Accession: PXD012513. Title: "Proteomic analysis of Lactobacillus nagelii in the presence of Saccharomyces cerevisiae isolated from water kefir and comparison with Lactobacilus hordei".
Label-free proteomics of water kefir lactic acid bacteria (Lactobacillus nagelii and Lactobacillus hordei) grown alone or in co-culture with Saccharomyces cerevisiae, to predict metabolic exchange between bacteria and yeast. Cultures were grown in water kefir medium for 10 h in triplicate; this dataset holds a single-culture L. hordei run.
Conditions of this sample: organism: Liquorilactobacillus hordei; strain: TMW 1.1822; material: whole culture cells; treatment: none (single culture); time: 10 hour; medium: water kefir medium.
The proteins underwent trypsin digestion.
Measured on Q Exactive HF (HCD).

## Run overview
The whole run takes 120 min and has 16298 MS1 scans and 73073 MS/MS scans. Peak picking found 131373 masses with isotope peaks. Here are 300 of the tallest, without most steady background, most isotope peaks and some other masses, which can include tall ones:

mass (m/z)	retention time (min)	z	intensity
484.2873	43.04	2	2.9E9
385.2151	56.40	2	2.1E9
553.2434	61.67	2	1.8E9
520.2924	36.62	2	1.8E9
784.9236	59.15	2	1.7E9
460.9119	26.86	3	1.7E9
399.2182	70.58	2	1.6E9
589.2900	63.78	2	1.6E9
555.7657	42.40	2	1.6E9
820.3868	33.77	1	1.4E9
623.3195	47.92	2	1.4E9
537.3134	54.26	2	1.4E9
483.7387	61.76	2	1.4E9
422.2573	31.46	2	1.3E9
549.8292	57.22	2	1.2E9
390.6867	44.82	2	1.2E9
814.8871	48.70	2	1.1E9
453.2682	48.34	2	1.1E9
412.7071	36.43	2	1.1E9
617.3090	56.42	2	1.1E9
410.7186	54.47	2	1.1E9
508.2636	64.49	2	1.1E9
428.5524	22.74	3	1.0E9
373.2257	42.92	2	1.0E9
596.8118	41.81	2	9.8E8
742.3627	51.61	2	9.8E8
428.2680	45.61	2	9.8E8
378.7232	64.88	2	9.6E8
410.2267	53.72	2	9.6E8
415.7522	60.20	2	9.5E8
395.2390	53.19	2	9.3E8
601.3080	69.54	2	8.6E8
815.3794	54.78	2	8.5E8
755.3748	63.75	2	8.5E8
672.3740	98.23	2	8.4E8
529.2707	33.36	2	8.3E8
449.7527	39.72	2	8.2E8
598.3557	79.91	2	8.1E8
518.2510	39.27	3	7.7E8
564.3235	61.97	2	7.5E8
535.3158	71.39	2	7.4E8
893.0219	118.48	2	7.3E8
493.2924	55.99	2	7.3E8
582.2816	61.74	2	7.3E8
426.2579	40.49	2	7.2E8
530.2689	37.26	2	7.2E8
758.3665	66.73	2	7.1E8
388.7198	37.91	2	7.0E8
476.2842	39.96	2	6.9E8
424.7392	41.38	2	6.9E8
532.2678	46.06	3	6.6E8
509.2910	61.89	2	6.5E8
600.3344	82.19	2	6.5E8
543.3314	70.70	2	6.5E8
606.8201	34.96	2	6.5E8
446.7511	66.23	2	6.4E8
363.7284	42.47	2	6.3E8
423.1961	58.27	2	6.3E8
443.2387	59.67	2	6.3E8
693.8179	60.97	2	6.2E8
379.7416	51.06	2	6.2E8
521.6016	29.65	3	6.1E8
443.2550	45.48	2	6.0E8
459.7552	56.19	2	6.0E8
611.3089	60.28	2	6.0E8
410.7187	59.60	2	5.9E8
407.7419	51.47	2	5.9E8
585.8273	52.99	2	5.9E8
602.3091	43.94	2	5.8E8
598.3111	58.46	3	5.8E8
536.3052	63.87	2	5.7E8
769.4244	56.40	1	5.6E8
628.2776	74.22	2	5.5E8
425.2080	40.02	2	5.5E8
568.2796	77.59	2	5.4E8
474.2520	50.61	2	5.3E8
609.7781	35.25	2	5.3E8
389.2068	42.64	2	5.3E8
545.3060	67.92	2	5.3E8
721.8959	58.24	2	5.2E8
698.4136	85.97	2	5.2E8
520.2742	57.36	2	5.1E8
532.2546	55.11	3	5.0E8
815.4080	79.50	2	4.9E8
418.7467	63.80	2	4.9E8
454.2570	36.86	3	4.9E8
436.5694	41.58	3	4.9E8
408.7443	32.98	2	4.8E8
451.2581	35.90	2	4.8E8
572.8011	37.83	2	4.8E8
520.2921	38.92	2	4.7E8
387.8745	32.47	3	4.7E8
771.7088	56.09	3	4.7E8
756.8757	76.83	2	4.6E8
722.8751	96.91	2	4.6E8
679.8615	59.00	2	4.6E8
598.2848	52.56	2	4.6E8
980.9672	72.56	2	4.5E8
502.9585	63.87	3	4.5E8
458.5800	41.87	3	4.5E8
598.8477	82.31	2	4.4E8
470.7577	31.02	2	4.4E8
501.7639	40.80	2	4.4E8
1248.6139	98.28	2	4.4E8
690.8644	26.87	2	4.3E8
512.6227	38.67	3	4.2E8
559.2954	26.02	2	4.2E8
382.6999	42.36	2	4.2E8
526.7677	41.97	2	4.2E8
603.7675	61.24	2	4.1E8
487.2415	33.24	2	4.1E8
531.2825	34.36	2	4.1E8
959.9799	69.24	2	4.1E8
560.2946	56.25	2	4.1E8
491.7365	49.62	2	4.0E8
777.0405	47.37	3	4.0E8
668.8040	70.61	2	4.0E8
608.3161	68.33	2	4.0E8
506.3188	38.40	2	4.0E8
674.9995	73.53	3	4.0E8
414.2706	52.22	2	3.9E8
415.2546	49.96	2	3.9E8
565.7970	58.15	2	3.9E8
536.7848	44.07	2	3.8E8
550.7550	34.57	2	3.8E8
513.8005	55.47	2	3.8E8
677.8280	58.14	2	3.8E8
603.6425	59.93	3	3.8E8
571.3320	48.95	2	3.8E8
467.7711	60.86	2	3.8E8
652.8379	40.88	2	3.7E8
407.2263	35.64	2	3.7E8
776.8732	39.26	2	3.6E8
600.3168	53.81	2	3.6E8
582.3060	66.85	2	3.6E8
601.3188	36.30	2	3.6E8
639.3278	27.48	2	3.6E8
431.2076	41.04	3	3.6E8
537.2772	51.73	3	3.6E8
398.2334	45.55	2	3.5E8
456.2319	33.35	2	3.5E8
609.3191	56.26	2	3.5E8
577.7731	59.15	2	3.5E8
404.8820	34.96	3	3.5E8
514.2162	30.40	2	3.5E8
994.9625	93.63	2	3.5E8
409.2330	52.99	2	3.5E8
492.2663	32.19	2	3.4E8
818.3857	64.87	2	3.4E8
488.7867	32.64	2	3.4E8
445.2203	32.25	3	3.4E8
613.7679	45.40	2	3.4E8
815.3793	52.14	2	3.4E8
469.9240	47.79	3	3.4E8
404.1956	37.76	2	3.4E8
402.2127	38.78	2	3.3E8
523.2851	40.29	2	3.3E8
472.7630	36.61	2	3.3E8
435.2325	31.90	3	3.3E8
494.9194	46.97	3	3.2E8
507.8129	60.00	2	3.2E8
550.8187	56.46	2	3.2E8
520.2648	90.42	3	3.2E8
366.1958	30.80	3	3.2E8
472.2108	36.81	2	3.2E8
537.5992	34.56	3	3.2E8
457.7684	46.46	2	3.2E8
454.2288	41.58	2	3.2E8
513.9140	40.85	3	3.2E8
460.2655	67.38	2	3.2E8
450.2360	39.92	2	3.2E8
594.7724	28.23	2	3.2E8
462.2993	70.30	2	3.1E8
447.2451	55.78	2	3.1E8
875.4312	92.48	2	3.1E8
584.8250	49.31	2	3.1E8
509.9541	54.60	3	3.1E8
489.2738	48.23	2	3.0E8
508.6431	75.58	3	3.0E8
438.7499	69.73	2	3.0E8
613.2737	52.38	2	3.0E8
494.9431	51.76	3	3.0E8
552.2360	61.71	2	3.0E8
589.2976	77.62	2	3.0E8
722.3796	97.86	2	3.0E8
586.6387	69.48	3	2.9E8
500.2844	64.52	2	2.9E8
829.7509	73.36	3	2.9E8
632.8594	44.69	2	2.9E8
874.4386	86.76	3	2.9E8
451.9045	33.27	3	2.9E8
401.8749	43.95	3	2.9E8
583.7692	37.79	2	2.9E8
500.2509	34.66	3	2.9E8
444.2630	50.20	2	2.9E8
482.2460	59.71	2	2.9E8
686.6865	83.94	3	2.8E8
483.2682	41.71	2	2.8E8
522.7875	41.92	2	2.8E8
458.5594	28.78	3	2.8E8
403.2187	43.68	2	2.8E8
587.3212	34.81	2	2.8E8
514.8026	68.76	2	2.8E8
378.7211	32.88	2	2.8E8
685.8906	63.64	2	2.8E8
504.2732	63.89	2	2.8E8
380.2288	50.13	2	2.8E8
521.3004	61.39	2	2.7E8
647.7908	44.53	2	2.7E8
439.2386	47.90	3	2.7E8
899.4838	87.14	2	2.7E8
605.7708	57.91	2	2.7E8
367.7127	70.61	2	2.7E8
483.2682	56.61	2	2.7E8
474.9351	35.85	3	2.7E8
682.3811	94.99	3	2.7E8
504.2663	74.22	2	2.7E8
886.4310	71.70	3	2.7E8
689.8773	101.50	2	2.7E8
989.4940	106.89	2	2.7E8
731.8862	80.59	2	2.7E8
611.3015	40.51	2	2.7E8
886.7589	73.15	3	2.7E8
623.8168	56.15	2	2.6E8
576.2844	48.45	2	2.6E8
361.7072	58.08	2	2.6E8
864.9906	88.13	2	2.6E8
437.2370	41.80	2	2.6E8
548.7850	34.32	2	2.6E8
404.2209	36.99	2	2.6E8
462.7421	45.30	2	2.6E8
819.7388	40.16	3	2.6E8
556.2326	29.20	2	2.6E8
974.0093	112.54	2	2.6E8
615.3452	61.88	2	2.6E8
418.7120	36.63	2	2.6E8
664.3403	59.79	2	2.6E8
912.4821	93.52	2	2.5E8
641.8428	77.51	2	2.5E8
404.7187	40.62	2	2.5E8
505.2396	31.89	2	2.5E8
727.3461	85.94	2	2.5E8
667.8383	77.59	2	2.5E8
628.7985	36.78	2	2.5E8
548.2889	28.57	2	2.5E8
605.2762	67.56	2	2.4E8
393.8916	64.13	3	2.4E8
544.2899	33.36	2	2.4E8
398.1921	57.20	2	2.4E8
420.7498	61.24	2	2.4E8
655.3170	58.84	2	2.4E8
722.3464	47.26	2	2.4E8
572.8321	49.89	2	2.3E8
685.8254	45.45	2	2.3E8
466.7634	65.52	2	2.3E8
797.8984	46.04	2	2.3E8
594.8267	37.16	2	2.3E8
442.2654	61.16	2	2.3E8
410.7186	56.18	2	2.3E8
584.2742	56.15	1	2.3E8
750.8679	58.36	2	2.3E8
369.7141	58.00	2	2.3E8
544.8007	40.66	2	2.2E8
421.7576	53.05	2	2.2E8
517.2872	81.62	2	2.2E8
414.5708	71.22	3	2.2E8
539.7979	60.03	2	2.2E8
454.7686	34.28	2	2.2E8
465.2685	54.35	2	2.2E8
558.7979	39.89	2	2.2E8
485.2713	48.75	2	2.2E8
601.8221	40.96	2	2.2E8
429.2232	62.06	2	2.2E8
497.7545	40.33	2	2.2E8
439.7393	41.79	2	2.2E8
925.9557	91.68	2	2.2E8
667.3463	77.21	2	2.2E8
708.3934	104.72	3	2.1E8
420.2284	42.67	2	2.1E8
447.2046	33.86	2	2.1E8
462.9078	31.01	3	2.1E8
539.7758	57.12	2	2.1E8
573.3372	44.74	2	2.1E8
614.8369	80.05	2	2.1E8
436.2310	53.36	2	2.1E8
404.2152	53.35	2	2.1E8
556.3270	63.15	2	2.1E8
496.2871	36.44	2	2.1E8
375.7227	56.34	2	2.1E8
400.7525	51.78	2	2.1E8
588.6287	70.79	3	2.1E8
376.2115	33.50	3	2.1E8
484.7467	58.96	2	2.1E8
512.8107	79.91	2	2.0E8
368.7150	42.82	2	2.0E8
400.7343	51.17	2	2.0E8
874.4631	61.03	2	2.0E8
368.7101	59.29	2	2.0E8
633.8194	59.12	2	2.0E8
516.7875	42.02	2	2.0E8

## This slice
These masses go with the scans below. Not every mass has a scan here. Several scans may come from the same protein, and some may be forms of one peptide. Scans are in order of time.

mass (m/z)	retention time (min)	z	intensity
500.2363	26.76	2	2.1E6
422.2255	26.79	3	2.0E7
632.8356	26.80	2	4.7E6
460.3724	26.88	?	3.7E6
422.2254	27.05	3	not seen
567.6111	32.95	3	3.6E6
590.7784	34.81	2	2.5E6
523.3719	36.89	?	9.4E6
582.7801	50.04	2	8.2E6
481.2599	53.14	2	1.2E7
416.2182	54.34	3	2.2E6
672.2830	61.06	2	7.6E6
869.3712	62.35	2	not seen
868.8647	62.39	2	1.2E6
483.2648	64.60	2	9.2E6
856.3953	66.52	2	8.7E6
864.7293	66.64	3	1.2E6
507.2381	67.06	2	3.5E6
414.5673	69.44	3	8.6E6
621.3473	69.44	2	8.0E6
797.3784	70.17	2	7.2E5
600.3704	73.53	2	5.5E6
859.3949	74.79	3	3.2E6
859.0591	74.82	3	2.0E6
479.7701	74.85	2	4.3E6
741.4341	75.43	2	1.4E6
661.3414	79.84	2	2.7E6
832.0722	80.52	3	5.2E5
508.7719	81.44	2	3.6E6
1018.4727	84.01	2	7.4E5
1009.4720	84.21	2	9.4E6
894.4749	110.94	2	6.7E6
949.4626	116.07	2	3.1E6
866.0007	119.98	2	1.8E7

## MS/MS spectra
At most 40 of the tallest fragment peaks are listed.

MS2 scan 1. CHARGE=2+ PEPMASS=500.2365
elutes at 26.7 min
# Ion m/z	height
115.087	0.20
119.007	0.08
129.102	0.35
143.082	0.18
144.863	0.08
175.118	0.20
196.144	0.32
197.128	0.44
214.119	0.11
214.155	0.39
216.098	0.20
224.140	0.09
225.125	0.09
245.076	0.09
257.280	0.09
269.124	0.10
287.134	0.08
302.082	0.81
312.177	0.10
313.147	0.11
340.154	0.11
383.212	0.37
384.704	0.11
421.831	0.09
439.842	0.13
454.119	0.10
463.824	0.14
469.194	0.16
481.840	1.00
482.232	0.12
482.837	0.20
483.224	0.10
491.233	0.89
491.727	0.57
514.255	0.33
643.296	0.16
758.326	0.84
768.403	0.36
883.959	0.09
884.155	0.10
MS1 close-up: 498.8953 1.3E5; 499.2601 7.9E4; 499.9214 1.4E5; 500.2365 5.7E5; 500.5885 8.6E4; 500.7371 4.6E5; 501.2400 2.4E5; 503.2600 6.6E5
Fragment annotation: 175.118 [y1]; 312.177 [y2]; 383.212 [y3]; 514.255 [y4]; 643.296 [y5]; 758.326 [y6]; 313.147 [y5-H2O(2+)]; 224.140 [b2-H2O]; 225.125 [b2-NH3]; 340.154 [b3-NH3]; 469.194 [b4-NH3]; 214.155 [a2]; 491.233 [parent-H2O(2+)]; 491.727 [parent-NH3(2+)]; 245.076 [internal-DE]
Sequences that fit:
#1 QIDEMAHR [very high]

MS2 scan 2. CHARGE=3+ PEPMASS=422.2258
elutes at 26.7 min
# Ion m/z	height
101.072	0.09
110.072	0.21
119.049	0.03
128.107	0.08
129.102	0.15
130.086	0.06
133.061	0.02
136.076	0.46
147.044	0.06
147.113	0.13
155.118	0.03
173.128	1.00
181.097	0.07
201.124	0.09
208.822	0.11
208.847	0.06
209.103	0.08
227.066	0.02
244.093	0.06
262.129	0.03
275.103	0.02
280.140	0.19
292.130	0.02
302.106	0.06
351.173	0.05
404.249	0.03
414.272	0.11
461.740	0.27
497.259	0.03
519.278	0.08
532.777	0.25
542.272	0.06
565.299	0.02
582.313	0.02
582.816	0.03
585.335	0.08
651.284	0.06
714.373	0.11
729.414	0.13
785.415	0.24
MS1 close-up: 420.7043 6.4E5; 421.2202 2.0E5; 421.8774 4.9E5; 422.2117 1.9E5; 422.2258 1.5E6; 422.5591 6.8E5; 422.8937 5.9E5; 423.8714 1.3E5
Fragment annotation: 147.113 [y1]; 414.272 [y4]; 585.335 [y6]; 714.373 [y7]; 785.415 [y8]; 461.740 [y9(2+)]; 497.259 [y10(2+)]; 532.777 [y11(2+)]; 582.313 [y12(2+)]; 201.124 [b2]; 129.102 [y1-H2O]; 130.086 [y1-NH3]; 173.128 [a2]; 209.103 [internal-AH]; 280.140 [internal-AAH]; 110.072 [imm(H)]; 582.816 [y12(2+)+i]
Sequences that fit:
#1 TVAAHAEGNPGIK [very high]

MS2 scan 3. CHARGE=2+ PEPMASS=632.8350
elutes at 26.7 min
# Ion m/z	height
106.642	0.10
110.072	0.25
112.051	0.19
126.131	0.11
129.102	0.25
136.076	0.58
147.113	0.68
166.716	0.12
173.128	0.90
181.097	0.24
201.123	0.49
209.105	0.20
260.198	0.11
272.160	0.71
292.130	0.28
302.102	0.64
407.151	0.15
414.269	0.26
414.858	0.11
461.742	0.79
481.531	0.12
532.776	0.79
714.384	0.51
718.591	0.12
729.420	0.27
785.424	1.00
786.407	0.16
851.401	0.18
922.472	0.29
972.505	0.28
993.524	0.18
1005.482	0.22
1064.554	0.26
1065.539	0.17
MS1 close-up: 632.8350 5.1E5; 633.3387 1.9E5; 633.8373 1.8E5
The same neutral mass as scan 2, at another charge and at about the same time. Recurring here: that scan's b2, y1, y4, y7, y8, y9(2+) and y11(2+).
Fragment annotation: 147.113 [y1]; 260.198 [y2]; 414.269 [y4]; 714.384 [y7]; 785.424 [y8]; 922.472 [y9]; 461.742 [y9(2+)]; 993.524 [y10]; 1064.554 [y11]; 532.776 [y11(2+)]; 201.123 [b2]; 272.160 [b3]; 851.401 [b9]; 1005.482 [b11]; 129.102 [y1-H2O]; 173.128 [a2]; 209.105 [internal-AH]; 110.072 [imm(H)]
Sequences that fit:
#1 TVAAHAEGNPGIK [very high]

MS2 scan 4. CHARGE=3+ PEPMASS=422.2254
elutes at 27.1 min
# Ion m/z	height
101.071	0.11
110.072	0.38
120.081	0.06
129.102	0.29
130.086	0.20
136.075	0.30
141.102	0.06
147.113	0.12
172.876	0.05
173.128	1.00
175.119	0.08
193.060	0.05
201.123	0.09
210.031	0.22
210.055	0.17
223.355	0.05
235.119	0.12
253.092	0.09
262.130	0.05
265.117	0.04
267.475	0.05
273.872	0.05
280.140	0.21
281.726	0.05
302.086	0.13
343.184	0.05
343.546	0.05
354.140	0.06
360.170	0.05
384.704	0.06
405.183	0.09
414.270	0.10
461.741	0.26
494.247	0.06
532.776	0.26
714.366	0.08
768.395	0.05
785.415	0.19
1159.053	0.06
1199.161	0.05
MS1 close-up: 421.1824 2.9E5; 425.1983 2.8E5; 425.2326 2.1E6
Same neutral mass as scan 3, at another charge and at about the same time. Recurring here: that scan's b2, y1, y4, y8, y9(2+) and y11(2+).
Fragment annotation: 147.113 [y1]; 414.270 [y4]; 785.415 [y8]; 461.741 [y9(2+)]; 532.776 [y11(2+)]; 201.123 [b2]; 129.102 [y1-H2O]; 130.086 [y1-NH3]; 768.395 [y8-NH3]; 173.128 [a2]; 280.140 [internal-AAH]; 110.072 [imm(H)]
Sequences that fit:
#1 TVAAHAEGNPGIK [very high]

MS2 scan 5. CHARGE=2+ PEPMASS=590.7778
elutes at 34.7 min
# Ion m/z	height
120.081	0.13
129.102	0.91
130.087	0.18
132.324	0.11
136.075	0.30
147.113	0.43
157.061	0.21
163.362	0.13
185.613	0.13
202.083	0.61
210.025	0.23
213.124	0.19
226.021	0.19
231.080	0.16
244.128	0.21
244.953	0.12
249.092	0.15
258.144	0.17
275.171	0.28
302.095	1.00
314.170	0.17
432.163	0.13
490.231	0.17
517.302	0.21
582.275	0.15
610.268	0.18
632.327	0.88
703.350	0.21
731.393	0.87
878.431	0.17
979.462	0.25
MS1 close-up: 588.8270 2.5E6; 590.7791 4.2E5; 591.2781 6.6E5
Fragment annotation: 147.113 [y1]; 275.171 [y2]; 517.302 [y4]; 632.327 [y5]; 731.393 [y6]; 878.431 [y7]; 202.083 [b2]; 129.102 [y1-H2O]; 130.087 [y1-NH3]; 258.144 [y2-NH3]; 231.080 [internal-TM(ox)-H2O]; 249.092 [internal-TM(ox)]
Sequences that fit:
#1 SNTM(ox)VDLEQK [very high]

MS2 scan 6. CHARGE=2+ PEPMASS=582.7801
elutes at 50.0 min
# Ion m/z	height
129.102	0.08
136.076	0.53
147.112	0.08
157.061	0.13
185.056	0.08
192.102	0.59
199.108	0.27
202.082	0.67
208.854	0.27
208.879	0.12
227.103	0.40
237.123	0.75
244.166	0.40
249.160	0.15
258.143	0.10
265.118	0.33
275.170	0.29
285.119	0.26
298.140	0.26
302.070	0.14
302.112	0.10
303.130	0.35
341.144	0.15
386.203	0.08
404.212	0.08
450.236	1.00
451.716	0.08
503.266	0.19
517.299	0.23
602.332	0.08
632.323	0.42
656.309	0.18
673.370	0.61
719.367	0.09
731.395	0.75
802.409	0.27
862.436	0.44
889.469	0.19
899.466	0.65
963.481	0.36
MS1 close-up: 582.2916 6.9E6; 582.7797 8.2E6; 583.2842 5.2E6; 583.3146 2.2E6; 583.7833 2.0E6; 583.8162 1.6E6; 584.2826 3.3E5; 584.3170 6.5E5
Compared with scan 5, this peptide measures about 16.00 Da lighter. Recurring here: that scan's b2, y1, y2, y4, y5 and y6. Shifted by that mass: scan 5's y7 to 862.436.
Fragment annotation: 147.112 [y1]; 275.170 [y2]; 404.212 [y3]; 517.299 [y4]; 632.323 [y5]; 731.395 [y6]; 862.436 [y7]; 963.481 [y8]; 202.082 [b2]; 303.130 [b3]; 129.102 [y1-H2O]; 258.143 [y2-NH3]; 386.203 [y3-H2O]; 185.056 [b2-NH3]; 285.119 [b3-H2O]
Sequences that fit:
#1 SNTMVDLEQK [very high]
Looks chimeric with: YTPEAVGMAPK [z=2] - 244.166 [y2]; 265.118 [b2]; 503.266 [y5]; 602.332 [y6]; 673.370 [y7]; 802.409 [y8]; 899.466 [y9]

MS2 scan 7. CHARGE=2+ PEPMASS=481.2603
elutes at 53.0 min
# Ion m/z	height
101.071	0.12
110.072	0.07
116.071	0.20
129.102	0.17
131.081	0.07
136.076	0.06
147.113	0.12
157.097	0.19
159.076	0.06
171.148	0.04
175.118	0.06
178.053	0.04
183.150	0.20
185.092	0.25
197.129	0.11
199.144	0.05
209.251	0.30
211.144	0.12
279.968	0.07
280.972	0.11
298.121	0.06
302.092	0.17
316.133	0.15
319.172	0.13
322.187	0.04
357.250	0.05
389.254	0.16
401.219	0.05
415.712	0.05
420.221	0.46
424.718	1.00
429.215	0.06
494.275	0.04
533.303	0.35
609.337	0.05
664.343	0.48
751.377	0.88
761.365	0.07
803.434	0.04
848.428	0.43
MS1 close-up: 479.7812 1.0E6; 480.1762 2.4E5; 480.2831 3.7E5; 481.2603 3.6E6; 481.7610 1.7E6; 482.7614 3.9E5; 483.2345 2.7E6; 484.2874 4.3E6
Fragment annotation: 175.118 [y1]; 319.172 [y3]; 420.221 [y4]; 533.303 [y5]; 664.343 [y6]; 751.377 [y7]; 848.428 [y8]; 424.718 [y8(2+)]; 211.144 [b2]; 429.215 [b4]; 415.712 [y8-H2O(2+)]; 183.150 [a2]; 401.219 [a4]; 157.097 [internal-PS-CO]; 185.092 [internal-PS]; 298.121 [internal-PSM-H2O]; 316.133 [internal-PSM]
Sequences that fit:
#1 IPSMITSGR [very high]

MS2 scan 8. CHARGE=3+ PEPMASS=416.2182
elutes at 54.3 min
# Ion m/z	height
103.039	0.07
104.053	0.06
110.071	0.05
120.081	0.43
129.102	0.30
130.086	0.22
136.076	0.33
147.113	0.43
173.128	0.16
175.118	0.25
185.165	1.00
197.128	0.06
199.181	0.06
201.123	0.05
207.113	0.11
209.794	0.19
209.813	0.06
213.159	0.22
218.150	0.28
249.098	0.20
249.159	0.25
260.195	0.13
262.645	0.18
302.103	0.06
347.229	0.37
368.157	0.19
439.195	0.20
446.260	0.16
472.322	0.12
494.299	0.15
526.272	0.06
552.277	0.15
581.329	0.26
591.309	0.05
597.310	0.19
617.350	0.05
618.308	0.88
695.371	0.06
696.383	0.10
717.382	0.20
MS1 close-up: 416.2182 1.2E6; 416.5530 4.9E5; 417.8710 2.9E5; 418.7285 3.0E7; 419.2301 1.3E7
Fragment annotation: 147.113 [y1]; 260.195 [y2]; 347.229 [y3]; 494.299 [y4]; 581.329 [y5]; 695.371 [y6]; 368.157 [b3]; 439.195 [b4]; 552.277 [b5]; 129.102 [y1-H2O]; 130.086 [y1-NH3]; 110.071 [imm(H)]; 120.081 [imm(F)]
Sequences that fit:
#1 TEHALNSFSIK [very high]

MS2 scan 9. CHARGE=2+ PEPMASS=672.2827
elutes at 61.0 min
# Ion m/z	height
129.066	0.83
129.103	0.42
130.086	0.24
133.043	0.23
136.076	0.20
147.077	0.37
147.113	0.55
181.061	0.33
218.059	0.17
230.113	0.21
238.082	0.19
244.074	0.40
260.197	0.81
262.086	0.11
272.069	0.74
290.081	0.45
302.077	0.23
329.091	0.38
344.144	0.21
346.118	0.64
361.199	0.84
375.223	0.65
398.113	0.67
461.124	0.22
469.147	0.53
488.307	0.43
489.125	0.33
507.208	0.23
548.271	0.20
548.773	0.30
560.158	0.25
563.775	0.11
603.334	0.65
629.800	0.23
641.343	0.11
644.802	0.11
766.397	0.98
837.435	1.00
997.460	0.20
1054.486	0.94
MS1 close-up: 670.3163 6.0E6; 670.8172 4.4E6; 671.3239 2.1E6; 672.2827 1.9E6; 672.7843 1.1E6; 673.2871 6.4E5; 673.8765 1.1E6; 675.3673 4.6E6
Fragment annotation: 147.113 [y1]; 260.197 [y2]; 375.223 [y3]; 488.307 [y4]; 603.334 [y5]; 766.397 [y6]; 837.435 [y7]; 997.460 [y8]; 1054.486 [y9]; 290.081 [b2]; 129.103 [y1-H2O]; 130.086 [y1-NH3]; 272.069 [b2-H2O]; 329.091 [b3-H2O]; 489.125 [b4-H2O]; 560.158 [b5-H2O]; 262.086 [a2]; 218.059 [internal-C(cam)G]; 344.144 [internal-DID]; 507.208 [internal-YDID]; 133.043 [imm(C(cam))]; 136.076 [imm(Y)]
Sequences that fit:
#1 EC(cam)GC(cam)AYDIDIK [very high]

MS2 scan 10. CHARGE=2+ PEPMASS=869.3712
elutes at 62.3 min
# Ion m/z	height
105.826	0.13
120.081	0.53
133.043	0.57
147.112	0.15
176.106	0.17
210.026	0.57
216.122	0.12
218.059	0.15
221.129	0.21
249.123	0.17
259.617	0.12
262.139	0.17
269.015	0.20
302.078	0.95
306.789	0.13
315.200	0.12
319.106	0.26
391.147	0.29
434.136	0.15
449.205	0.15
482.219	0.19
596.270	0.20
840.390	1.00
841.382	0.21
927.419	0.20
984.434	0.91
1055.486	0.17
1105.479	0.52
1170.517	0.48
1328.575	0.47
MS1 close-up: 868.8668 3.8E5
Fragment annotation: 147.112 [y1]; 262.139 [y2]; 482.219 [y4]; 596.270 [y5]; 840.390 [y7]; 927.419 [y8]; 984.434 [y9]; 1055.486 [y10]; 1170.517 [y11]; 1328.575 [y13]; 249.123 [b2]; 391.147 [b3-H2O]; 221.129 [a2]; 218.059 [internal-C(cam)G]; 319.106 [internal-TC(cam)G]; 434.136 [internal-C(cam)GTD]; 120.081 [imm(F)]; 133.043 [imm(C(cam))]
Sequences that fit:
#1 FTC(cam)GTDAGSPFNGYDK isolated at M+1 [very high]

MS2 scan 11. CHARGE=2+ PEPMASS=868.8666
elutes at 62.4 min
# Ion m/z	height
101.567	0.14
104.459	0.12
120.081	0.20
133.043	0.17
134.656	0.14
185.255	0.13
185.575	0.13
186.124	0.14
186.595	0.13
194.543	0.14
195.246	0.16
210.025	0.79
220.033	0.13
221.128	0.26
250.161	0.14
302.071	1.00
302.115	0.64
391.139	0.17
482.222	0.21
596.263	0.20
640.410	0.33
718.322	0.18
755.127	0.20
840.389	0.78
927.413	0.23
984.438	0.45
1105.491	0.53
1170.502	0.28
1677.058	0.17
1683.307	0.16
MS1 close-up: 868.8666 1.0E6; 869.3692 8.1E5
Fragment annotation: 482.222 [y4]; 596.263 [y5]; 840.389 [y7]; 927.413 [y8]; 984.438 [y9]; 1170.502 [y11]; 391.139 [b3-H2O]; 221.128 [a2]; 120.081 [imm(F)]; 133.043 [imm(C(cam))]
Sequences that fit:
#1 FTC(cam)GTDAGSPFNGYDK [high]

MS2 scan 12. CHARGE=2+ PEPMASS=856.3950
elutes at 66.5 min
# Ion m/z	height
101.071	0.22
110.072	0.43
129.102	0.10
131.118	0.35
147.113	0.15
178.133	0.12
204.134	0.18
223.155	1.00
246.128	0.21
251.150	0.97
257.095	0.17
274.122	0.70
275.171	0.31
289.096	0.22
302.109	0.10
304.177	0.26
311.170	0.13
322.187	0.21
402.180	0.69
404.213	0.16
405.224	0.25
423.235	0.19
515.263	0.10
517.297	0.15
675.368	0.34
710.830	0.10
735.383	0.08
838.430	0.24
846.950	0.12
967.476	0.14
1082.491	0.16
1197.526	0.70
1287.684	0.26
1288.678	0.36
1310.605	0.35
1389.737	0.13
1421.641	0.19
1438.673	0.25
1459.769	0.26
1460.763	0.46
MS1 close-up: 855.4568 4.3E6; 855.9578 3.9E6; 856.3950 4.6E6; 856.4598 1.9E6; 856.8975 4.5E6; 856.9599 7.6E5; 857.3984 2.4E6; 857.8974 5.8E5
Fragment annotation: 147.113 [y1]; 204.134 [y2]; 275.171 [y3]; 404.213 [y4]; 517.297 [y5]; 675.368 [y7]; 838.430 [y8]; 967.476 [y9]; 1082.491 [y10]; 1197.526 [y11]; 1310.605 [y12]; 1438.673 [y13]; 274.122 [b2]; 402.180 [b3]; 515.263 [b4]; 129.102 [y1-H2O]; 1421.641 [y13-NH3]; 710.830 [y13-H2O(2+)]; 246.128 [a2]; 289.096 [internal-C(cam)Q]; 101.071 [imm(Q)]
Sequences that fit:
#1 LC(cam)QIDDEYGTLEAGK [very high]
Looks chimeric with: HIATPNEVLTSGETIK [z=2] - 251.150 [b2]; 322.187 [b3]; 423.235 [b4]; 735.383 [y7]; 1287.684 [y12]; 1459.769 [y14]

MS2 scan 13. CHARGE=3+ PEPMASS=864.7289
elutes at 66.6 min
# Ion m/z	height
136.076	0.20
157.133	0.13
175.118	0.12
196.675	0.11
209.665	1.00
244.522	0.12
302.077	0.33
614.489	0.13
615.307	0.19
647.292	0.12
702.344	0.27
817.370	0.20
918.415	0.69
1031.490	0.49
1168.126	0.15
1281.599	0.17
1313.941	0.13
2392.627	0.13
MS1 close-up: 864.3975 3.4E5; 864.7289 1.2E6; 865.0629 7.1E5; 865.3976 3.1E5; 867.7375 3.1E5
Fragment annotation: 175.118 [y1]; 615.307 [y5]; 702.344 [y6]; 817.370 [y7]; 918.415 [y8]; 1031.490 [y9]; 1281.599 [y11]; 647.292 [b14-NH3(2+)]; 157.133 [a2]; 136.076 [imm(Y)]
Sequences that fit:
#1 ALSM(ox)TGGHGDGPNVSYLTDSPDEVR isolated at M+1 [high]

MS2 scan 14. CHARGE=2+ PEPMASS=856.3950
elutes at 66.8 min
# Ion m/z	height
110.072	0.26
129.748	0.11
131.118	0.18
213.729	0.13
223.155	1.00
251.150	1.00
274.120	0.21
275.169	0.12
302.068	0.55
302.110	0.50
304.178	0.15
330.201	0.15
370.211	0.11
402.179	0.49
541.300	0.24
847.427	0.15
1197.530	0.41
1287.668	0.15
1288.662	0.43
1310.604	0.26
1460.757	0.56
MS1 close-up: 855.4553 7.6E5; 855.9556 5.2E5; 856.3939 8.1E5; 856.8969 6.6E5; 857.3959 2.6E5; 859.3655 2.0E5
Same precursor as scan 12 and at about the same time. The peaks in common include that scan's b2, b3, y3, y11 and y12.
Fragment annotation: 275.169 [y3]; 1197.530 [y11]; 1310.604 [y12]; 274.120 [b2]; 402.179 [b3]
Sequences that fit:
#1 LC(cam)QIDDEYGTLEAGK [high]

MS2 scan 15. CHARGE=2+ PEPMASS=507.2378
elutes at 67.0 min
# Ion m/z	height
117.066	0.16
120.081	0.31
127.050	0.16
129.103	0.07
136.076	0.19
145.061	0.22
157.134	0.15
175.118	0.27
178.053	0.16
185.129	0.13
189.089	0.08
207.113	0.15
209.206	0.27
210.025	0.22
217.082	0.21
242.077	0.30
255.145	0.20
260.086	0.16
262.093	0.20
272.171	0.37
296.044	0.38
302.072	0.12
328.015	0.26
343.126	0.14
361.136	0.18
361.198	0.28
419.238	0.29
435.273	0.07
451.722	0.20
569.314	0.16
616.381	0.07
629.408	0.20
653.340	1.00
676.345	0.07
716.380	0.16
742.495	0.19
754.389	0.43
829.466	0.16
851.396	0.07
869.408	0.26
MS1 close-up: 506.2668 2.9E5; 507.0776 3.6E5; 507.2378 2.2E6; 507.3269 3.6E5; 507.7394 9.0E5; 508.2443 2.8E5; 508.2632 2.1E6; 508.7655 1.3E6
Fragment annotation: 175.118 [y1]; 272.171 [y2]; 419.238 [y3]; 653.340 [y5]; 754.389 [y6]; 869.408 [y7]; 145.061 [b2]; 260.086 [b3]; 361.136 [b4]; 255.145 [y2-NH3]; 851.396 [y7-H2O]; 127.050 [b2-H2O]; 242.077 [b3-H2O]; 343.126 [b4-H2O]; 117.066 [a2]; 217.082 [internal-DT]; 120.081 [imm(F)]
Sequences that fit:
#1 GSDTFSFPR [very high]

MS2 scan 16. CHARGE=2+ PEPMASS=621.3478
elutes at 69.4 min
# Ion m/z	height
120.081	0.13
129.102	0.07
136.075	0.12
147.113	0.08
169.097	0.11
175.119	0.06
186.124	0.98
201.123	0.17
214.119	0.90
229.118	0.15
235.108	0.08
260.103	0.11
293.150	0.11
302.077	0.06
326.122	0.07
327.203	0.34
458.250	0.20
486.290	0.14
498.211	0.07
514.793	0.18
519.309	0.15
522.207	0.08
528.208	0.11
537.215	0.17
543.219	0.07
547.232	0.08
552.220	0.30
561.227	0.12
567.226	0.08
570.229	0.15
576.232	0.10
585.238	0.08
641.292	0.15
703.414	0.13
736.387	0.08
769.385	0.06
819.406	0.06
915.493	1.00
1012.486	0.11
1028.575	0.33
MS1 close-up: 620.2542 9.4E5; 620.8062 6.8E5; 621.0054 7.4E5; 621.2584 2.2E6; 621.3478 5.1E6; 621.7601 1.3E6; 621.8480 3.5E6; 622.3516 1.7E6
Fragment annotation: 147.113 [y1]; 703.414 [y5]; 915.493 [y7]; 458.250 [y7(2+)]; 1028.575 [y8]; 514.793 [y8(2+)]; 214.119 [b2]; 327.203 [b3]; 129.102 [y1-H2O]; 186.124 [a2]; 528.208 [internal-PDWE]; 641.292 [internal-PDWEL]; 769.385 [internal-PDWELK]
Sequences that fit:
#1 NVLPDWELKK [high]

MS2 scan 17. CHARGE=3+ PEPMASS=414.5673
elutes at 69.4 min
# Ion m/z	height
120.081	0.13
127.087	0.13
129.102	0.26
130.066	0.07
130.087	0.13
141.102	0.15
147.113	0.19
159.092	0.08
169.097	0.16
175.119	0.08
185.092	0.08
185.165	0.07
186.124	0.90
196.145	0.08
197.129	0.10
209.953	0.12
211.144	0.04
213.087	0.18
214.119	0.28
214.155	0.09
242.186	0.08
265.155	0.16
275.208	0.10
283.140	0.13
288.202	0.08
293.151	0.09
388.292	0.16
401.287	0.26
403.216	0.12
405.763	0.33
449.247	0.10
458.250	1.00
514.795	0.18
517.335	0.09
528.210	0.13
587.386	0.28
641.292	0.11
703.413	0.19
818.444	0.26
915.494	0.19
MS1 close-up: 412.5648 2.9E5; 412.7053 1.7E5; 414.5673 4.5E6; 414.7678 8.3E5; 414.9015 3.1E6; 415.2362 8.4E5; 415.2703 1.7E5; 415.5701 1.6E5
Same neutral mass as scan 16, at another charge and at about the same time. Recurring here: that scan's b2, y1, y5, y7, y7(2+) and y8(2+).
Fragment annotation: 147.113 [y1]; 275.208 [y2]; 388.292 [y3]; 517.335 [y4]; 703.413 [y5]; 818.444 [y6]; 915.494 [y7]; 458.250 [y7(2+)]; 514.795 [y8(2+)]; 214.119 [b2]; 129.102 [y1-H2O]; 130.087 [y1-NH3]; 449.247 [y7-H2O(2+)]; 186.124 [a2]; 185.092 [internal-PD-CO]; 211.144 [internal-LP]; 213.087 [internal-PD]; 242.186 [internal-LK]; 528.210 [internal-PDWE]; 641.292 [internal-PDWEL]; 159.092 [imm(W)]
Sequences that fit:
#1 NVLPDWELKK [very high]

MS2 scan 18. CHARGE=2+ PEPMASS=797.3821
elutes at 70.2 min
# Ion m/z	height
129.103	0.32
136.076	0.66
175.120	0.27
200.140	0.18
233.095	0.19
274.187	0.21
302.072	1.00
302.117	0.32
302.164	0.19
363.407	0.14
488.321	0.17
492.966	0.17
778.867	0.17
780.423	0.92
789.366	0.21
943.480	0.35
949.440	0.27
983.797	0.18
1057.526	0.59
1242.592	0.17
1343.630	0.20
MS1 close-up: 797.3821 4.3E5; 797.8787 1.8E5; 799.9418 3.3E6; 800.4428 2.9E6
Fragment annotation: 175.120 [y1]; 274.187 [y2]; 488.321 [y4]; 780.423 [y6]; 943.480 [y7]; 1057.526 [y8]; 1242.592 [y10]; 233.095 [b2-H2O]; 136.076 [imm(Y)]
Sequences that fit:
#1 YSTGQNYYETIVR [very high]

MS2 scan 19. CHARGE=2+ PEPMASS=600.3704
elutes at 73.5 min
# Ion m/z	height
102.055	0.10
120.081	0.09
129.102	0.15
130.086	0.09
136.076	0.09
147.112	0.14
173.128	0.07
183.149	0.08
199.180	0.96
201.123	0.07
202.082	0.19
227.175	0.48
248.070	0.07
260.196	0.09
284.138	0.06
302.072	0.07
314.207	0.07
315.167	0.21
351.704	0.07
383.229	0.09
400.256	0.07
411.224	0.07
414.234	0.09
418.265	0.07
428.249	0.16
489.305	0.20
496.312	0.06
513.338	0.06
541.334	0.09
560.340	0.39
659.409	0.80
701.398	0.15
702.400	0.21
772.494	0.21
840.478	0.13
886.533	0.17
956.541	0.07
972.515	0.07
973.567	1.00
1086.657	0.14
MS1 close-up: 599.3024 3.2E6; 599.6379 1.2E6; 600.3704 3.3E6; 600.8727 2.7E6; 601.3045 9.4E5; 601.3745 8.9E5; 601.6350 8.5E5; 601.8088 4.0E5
Fragment annotation: 147.112 [y1]; 260.196 [y2]; 489.305 [y4]; 560.340 [y5]; 659.409 [y6]; 772.494 [y7]; 886.533 [y8]; 973.567 [y9]; 1086.657 [y10]; 227.175 [b2]; 314.207 [b3]; 428.249 [b4]; 541.334 [b5]; 129.102 [y1-H2O]; 130.086 [y1-NH3]; 956.541 [y9-NH3]; 411.224 [b4-NH3]; 199.180 [a2]; 400.256 [a4]; 513.338 [a5]; 173.128 [internal-LS-CO]; 201.123 [internal-LS]; 202.082 [internal-SN]; 315.167 [internal-LSN]; 414.234 [internal-SNIV]
Sequences that fit:
#1 ILSNIVATQIK [very high]

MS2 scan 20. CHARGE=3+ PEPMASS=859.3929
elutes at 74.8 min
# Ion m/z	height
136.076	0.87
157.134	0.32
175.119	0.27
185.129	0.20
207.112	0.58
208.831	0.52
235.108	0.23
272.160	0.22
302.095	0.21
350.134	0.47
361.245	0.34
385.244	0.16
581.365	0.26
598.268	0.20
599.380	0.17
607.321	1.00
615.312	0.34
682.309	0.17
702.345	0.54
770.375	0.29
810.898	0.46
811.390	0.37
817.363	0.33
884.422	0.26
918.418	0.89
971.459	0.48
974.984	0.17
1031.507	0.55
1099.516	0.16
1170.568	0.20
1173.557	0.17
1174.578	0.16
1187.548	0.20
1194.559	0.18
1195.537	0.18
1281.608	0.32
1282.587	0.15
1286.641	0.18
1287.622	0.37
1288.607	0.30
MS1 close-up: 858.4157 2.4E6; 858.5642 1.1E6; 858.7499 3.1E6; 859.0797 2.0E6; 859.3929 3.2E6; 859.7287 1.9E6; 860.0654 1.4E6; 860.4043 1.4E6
Fragment annotation: 175.119 [y1]; 615.312 [y5]; 702.345 [y6]; 817.363 [y7]; 918.418 [y8]; 1031.507 [y9]; 1194.559 [y10]; 1281.608 [y11]; 185.129 [b2]; 272.160 [b3]; 1195.537 [b13]; 598.268 [b13(2+)]; 682.309 [b15-H2O(2+)]; 157.134 [a2]; 136.076 [imm(Y)]
Sequences that fit:
#1 ALSMTGGHGDGPNVSYLTDSPDEVR isolated at M+1 [high]
#2 ALSMTGGHGDGPN(deam)VSYLTDSPDEVR [very low]
Deamidation and a 13C precursor both add about 1 Da.

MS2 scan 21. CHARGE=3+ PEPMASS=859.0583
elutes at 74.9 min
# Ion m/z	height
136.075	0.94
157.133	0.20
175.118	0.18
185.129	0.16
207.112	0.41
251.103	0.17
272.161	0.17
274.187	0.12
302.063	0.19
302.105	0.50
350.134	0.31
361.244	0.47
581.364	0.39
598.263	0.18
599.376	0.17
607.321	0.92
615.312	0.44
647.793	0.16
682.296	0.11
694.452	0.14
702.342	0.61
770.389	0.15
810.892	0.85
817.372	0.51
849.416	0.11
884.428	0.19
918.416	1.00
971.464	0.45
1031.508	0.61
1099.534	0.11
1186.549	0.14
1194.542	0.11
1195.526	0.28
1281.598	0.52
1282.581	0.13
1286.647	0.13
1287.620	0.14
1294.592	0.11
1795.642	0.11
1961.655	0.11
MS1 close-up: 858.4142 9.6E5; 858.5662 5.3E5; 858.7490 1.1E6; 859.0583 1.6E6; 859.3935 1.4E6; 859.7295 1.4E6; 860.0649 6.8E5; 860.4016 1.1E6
Fragment annotation: 175.118 [y1]; 274.187 [y2]; 615.312 [y5]; 702.342 [y6]; 817.372 [y7]; 918.416 [y8]; 1031.508 [y9]; 1281.598 [y11]; 185.129 [b2]; 272.161 [b3]; 1195.526 [b13]; 598.263 [b13(2+)]; 1294.592 [b14]; 647.793 [b14(2+)]; 682.296 [b15-H2O(2+)]; 157.133 [a2]; 251.103 [internal-SY]; 136.075 [imm(Y)]
Sequences that fit:
#1 ALSMTGGHGDGPNVSYLTDSPDEVR [very high]

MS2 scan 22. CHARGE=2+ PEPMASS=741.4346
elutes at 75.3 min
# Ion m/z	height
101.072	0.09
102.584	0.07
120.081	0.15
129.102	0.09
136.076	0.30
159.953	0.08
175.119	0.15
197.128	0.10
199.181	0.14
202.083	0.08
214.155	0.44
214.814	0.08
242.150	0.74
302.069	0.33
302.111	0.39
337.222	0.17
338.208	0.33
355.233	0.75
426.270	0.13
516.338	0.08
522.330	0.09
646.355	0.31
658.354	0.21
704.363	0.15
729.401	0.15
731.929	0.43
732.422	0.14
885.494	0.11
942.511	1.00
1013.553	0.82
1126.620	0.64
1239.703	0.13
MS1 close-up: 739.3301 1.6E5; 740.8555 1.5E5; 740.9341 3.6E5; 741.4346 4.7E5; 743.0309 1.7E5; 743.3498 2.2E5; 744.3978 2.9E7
Fragment annotation: 175.119 [y1]; 658.354 [y6]; 729.401 [y7]; 885.494 [y9]; 942.511 [y10]; 1013.553 [y11]; 1126.620 [y12]; 1239.703 [y13]; 242.150 [b2]; 355.233 [b3]; 337.222 [b3-H2O]; 338.208 [b3-NH3]; 522.330 [b5-NH3]; 101.072 [a1]; 214.155 [a2]; 731.929 [parent-H2O(2+)]; 732.422 [parent-NH3(2+)]
Sequences that fit:
#1 QLILAGGVAANQGLR isolated at M+1 [very high]

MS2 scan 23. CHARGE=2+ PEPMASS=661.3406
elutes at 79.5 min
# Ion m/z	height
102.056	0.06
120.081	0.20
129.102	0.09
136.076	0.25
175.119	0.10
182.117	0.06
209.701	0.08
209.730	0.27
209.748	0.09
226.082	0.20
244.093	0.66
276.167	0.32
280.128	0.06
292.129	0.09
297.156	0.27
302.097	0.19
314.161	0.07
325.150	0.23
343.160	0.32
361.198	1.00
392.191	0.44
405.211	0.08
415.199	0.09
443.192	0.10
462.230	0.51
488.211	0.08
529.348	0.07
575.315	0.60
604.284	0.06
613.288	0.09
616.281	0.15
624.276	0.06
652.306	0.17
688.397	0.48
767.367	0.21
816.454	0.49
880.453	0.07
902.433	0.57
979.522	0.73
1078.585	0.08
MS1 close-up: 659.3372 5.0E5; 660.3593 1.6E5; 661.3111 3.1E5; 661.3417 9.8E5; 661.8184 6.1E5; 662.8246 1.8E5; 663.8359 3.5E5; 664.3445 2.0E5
Fragment annotation: 175.119 [y1]; 276.167 [y2]; 405.211 [y3]; 462.230 [y4]; 575.315 [y5]; 688.397 [y6]; 816.454 [y7]; 979.522 [y8]; 1078.585 [y9]; 244.093 [b2]; 343.160 [b3]; 226.082 [b2-H2O]; 325.150 [b3-H2O]; 488.211 [b4-H2O]; 102.056 [a1]; 292.129 [internal-YQ]; 136.076 [imm(Y)]
Sequences that fit:
#1 ENVYQIIGETR [very high]

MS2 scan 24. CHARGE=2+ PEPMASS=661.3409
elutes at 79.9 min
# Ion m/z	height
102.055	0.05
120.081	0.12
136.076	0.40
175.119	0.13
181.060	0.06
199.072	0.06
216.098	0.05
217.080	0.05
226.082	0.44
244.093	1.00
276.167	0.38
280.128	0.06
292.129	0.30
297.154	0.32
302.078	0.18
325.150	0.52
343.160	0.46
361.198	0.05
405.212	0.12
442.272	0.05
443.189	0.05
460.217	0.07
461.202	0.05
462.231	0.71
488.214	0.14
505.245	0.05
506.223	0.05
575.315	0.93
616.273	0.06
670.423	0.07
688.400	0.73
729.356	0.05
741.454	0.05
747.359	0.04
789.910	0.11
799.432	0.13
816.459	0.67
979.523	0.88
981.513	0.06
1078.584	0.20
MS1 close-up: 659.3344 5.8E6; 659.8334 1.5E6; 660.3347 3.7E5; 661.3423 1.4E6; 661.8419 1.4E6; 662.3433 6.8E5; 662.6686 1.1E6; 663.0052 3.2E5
Same precursor as scan 23 and at about the same time. Shared peaks include that scan's y2, y3, y4, y5, y6, y7, y8 and y9.
Fragment annotation: 175.119 [y1]; 276.167 [y2]; 405.212 [y3]; 462.231 [y4]; 575.315 [y5]; 688.400 [y6]; 816.459 [y7]; 979.523 [y8]; 1078.584 [y9]; 244.093 [b2]; 343.160 [b3]; 506.223 [b4]; 747.359 [b6]; 799.432 [y7-NH3]; 226.082 [b2-H2O]; 325.150 [b3-H2O]; 488.214 [b4-H2O]; 616.273 [b5-H2O]; 729.356 [b6-H2O]; 102.055 [a1]; 216.098 [a2]; 292.129 [internal-YQ]; 505.245 [internal-NVYQ]; 136.076 [imm(Y)]
Sequences that fit:
#1 ENVYQIIGETR [very high]

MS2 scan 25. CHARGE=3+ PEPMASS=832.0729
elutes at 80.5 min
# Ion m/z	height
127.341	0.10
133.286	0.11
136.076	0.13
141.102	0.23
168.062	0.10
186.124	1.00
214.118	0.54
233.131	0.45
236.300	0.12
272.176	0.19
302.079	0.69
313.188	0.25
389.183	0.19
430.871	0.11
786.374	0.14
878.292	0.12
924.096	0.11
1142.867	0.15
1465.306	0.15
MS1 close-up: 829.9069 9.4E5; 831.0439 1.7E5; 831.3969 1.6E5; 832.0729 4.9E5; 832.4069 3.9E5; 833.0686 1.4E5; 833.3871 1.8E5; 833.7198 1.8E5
Fragment annotation: no assignments
Sequences that fit: no peptide assigned

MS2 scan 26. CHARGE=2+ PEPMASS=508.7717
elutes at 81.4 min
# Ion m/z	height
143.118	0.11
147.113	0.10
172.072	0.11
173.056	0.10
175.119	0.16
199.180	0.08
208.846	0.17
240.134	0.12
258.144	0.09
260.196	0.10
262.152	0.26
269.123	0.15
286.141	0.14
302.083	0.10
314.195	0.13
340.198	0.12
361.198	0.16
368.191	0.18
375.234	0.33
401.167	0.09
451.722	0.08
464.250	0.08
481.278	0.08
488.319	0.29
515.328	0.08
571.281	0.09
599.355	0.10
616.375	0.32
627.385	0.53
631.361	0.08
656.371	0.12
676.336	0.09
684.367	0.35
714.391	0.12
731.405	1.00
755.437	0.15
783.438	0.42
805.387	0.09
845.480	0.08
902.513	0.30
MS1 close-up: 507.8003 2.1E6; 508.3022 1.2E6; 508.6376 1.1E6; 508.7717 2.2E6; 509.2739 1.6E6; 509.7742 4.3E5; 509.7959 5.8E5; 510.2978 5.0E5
Fragment annotation: 175.119 [y1]; 262.152 [y2]; 375.234 [y3]; 488.319 [y4]; 616.375 [y5]; 731.405 [y6]; 173.056 [b2]; 286.141 [b3]; 401.167 [b4]; 599.355 [y5-NH3]; 258.144 [a3]
Sequences that fit:
#1 DGLDQLLSR [very high]
Looks chimeric with: IREDGLVLPGNVLK [z=3] - 147.113 [y1]; 260.196 [y2]; 571.281 [b5]; 627.385 [y6]; 684.367 [b6]; 783.438 [b7]

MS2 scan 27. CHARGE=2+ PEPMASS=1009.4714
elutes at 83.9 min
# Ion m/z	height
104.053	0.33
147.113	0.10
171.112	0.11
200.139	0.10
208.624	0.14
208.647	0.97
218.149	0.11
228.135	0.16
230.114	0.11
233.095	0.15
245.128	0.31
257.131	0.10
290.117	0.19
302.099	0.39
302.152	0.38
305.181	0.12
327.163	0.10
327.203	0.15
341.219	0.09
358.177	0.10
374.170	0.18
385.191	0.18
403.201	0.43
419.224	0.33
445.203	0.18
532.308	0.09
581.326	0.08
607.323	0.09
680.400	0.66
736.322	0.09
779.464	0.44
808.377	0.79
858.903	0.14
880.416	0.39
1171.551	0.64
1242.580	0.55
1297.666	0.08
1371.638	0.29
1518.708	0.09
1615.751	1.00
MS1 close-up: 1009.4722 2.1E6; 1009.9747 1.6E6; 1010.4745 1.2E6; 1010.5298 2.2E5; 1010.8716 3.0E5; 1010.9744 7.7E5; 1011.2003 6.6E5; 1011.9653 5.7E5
Fragment annotation: 147.113 [y1]; 218.149 [y2]; 305.181 [y3]; 419.224 [y4]; 532.308 [y5]; 880.416 [y8]; 1171.551 [y10]; 1242.580 [y11]; 1371.638 [y12]; 1518.708 [y13]; 1615.751 [y14]; 808.377 [y14(2+)]; 858.903 [y15(2+)]; 171.112 [b2]; 302.152 [b3]; 403.201 [b4]; 200.139 [y2-H2O]; 385.191 [b4-H2O]; 228.135 [internal-IN]; 233.095 [internal-MT]; 245.128 [internal-PF]; 290.117 [internal-GMT]; 374.170 [internal-PFE]; 104.053 [imm(M)]
Sequences that fit:
#1 LGMTPFEAYQC(cam)STINSAK [very high]

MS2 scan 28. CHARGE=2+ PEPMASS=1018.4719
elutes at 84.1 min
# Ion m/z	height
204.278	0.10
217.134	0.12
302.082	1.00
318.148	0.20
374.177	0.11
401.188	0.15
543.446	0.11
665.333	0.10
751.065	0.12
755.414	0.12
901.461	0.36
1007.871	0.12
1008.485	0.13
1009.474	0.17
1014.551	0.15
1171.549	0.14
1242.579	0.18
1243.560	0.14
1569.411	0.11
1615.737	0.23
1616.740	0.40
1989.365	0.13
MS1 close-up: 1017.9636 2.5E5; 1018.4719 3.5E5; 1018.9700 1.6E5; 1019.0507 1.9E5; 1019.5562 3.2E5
Fragment annotation: 1008.485 [y9]; 1171.549 [y10]; 1242.579 [y11]; 318.148 [b3]; 1615.737 [b14]; 401.188 [b4-H2O]; 1616.740 [b14+i]
Sequences that fit:
#1 LGM(ox)TPFEAYQC(cam)STINSAK isolated at M+2 [high]

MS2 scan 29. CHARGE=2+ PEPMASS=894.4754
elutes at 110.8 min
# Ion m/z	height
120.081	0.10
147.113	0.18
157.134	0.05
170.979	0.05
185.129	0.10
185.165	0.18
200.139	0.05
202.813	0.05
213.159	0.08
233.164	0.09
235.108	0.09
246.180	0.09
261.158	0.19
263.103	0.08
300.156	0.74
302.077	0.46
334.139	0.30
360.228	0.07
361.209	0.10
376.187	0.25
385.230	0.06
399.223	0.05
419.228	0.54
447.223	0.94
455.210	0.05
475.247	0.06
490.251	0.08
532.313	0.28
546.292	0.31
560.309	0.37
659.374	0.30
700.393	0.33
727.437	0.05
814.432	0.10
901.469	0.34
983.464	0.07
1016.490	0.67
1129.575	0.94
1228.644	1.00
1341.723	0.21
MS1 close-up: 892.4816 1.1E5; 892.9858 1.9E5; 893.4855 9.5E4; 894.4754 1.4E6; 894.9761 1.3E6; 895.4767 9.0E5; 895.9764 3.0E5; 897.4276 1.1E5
Fragment annotation: 147.113 [y1]; 246.180 [y2]; 361.209 [y3]; 490.251 [y4]; 700.393 [y6]; 814.432 [y7]; 901.469 [y8]; 1016.490 [y9]; 1129.575 [y10]; 1228.644 [y11]; 1341.723 [y12]; 185.129 [b2]; 300.156 [b3]; 447.223 [b4]; 560.309 [b5]; 659.374 [b6]; 157.134 [a2]; 419.228 [a4]; 532.313 [a5]; 185.165 [internal-IV-CO]; 213.159 [internal-IV]; 233.164 [internal-FI-CO]; 235.108 [internal-DF-CO]; 261.158 [internal-FI]; 263.103 [internal-DF]; 334.139 [internal-ADF]; 360.228 [internal-FIV]; 376.187 [internal-DFI]; 120.081 [imm(F)]
Sequences that fit:
#1 IADFIVLDSNPLEDVK [very high]

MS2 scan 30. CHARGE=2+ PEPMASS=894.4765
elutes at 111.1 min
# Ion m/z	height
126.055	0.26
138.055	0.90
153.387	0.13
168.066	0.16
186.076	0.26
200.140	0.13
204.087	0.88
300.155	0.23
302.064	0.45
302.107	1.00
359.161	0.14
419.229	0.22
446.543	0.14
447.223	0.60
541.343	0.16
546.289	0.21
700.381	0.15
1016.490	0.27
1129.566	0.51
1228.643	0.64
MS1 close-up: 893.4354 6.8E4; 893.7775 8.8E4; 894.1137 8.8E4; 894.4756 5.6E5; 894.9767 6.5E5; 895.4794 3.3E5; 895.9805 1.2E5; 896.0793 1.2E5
Same precursor as scan 29 and at about the same time. Recurring here: scan 29's b3, b4, y6, y9, y10 and y11.
Fragment annotation: 700.381 [y6]; 1016.490 [y9]; 1129.566 [y10]; 1228.643 [y11]; 300.155 [b3]; 447.223 [b4]; 419.229 [a4]
Sequences that fit:
#1 IADFIVLDSNPLEDVK [high]

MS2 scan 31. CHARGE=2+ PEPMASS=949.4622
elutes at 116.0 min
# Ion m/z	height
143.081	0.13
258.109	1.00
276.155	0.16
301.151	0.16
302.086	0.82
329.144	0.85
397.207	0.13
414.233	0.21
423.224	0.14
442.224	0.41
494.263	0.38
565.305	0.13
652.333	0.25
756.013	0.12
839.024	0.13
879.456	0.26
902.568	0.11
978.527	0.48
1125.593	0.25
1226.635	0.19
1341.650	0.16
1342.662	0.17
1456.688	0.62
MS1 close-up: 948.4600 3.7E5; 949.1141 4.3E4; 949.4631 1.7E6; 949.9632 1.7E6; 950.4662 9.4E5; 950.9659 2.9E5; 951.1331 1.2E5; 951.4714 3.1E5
Fragment annotation: 276.155 [y2]; 423.224 [y3]; 494.263 [y4]; 565.305 [y5]; 652.333 [y6]; 879.456 [y8]; 978.527 [y9]; 1125.593 [y10]; 1226.635 [y11]; 1341.650 [y12]; 1456.688 [y13]; 143.081 [b2]; 258.109 [b3]; 329.144 [b4]; 442.224 [b5]; 301.151 [a4]; 414.233 [a5]; 1342.662 [y12+i]
Sequences that fit:
#1 AADALDDTFVNLSAAFEK [very high]

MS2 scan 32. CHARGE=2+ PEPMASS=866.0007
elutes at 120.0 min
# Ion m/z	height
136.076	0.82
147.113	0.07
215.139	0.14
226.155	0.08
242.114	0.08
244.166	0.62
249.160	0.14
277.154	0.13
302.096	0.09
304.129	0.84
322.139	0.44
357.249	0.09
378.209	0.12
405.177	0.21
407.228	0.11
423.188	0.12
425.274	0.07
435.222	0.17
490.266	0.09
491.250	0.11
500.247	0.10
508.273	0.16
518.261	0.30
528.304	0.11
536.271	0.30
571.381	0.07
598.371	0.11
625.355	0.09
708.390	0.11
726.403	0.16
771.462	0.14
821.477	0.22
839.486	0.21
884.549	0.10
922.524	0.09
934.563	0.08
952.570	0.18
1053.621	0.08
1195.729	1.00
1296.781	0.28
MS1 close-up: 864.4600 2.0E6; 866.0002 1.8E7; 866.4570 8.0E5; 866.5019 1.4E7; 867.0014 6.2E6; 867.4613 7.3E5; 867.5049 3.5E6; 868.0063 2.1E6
Fragment annotation: 147.113 [y1]; 244.166 [y2]; 357.249 [y3]; 571.381 [y5]; 771.462 [y7]; 884.549 [y8]; 1195.729 [y11]; 598.371 [y11(2+)]; 1296.781 [y12]; 322.139 [b3]; 435.222 [b4]; 536.271 [b5]; 226.155 [y2-H2O]; 304.129 [b3-H2O]; 518.261 [b5-H2O]; 407.228 [a4]; 508.273 [a5]; 215.139 [internal-LT]; 249.160 [internal-YL-CO]; 277.154 [internal-YL]; 425.274 [internal-PTLL]; 625.355 [internal-PTLLAE]; 136.076 [imm(Y)]
Sequences that fit:
#1 GTYLTPTLLAETLIPK [very high]

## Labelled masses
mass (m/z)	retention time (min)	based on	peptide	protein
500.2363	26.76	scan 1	QIDEMAHR	tsaD
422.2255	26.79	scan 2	TVAAHAEGNPGIK	Amidohydrolase (A0A3S6QP13)
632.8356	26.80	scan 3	TVAAHAEGNPGIK	Amidohydrolase (A0A3S6QP13)
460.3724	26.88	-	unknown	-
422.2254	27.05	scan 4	TVAAHAEGNPGIK	Amidohydrolase (A0A3S6QP13)
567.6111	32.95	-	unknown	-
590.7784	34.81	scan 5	SNTM(ox)VDLEQK	Amidohydrolase (A0A3S6QP13)
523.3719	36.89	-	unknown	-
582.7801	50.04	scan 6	SNTMVDLEQK	Amidohydrolase (A0A3S6QP13)
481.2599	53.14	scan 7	IPSMITSGR	Amidohydrolase (A0A3S6QP13)
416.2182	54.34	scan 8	TEHALNSFSIK	tsaD
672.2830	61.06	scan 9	EC(cam)GC(cam)AYDIDIK	Amidohydrolase (A0A3S6QP13)
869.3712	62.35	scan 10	FTC(cam)GTDAGSPFNGYDK isolated at M+1	Amidohydrolase (A0A3S6QP13)
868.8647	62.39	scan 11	FTC(cam)GTDAGSPFNGYDK	Amidohydrolase (A0A3S6QP13)
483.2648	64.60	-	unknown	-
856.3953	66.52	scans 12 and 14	LC(cam)QIDDEYGTLEAGK	Amidohydrolase (A0A3S6QP13)
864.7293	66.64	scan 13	ALSM(ox)TGGHGDGPNVSYLTDSPDEVR isolated at M+1	Amidohydrolase (A0A3S6QP13)
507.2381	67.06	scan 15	GSDTFSFPR	tsaD
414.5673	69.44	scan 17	NVLPDWELKK	Amidohydrolase (A0A3S6QP13)
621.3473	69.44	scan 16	NVLPDWELKK	Amidohydrolase (A0A3S6QP13)
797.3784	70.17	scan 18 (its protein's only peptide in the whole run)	YSTGQNYYETIVR	DNA-entry nuclease (A0A3S6QPN1) (rests on one peptide)
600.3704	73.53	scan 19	ILSNIVATQIK	tsaD
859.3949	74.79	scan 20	ALSMTGGHGDGPNVSYLTDSPDEVR isolated at M+1	Amidohydrolase (A0A3S6QP13)
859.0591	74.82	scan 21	ALSMTGGHGDGPNVSYLTDSPDEVR	Amidohydrolase (A0A3S6QP13)
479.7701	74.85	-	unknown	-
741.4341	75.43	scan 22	QLILAGGVAANQGLR isolated at M+1	tsaD
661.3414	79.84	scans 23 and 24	ENVYQIIGETR	tsaD
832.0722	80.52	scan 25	unknown	-
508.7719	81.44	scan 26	DGLDQLLSR	tsaD
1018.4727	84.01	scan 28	LGM(ox)TPFEAYQC(cam)STINSAK isolated at M+2	Amidohydrolase (A0A3S6QP13)
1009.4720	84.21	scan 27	LGMTPFEAYQC(cam)STINSAK	Amidohydrolase (A0A3S6QP13)
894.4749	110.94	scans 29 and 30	IADFIVLDSNPLEDVK	Amidohydrolase (A0A3S6QP13)
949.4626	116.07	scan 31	AADALDDTFVNLSAAFEK	Amidohydrolase (A0A3S6QP13)
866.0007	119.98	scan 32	GTYLTPTLLAETLIPK	Amidohydrolase (A0A3S6QP13)

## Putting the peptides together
- Scans 1, 8, 15, 19, 22, 23, 24 and 26: 7 peptides of tRNA N6-adenosine threonylcarbamoyltransferase (tsaD, A0A3Q8CJW0, Liquorilactobacillus hordei). These scans cover residues 30-40, 153-163, 187-203 and 257-291 of its 343 residues.
- Scans 2, 3, 4, 5, 6, 7, 9, 10, 11, 12, 13, 14, 16, 17, 20, 21, 27, 28, 29, 30, 31 and 32: 12 peptides of Amidohydrolase (BSQ49_05870, A0A3S6QP13, Liquorilactobacillus hordei). These scans cover residues 45-54, 106-116, 129-162, 214-226, 254-269, 273-300, 304-319 and 330-378 of its 395 residues.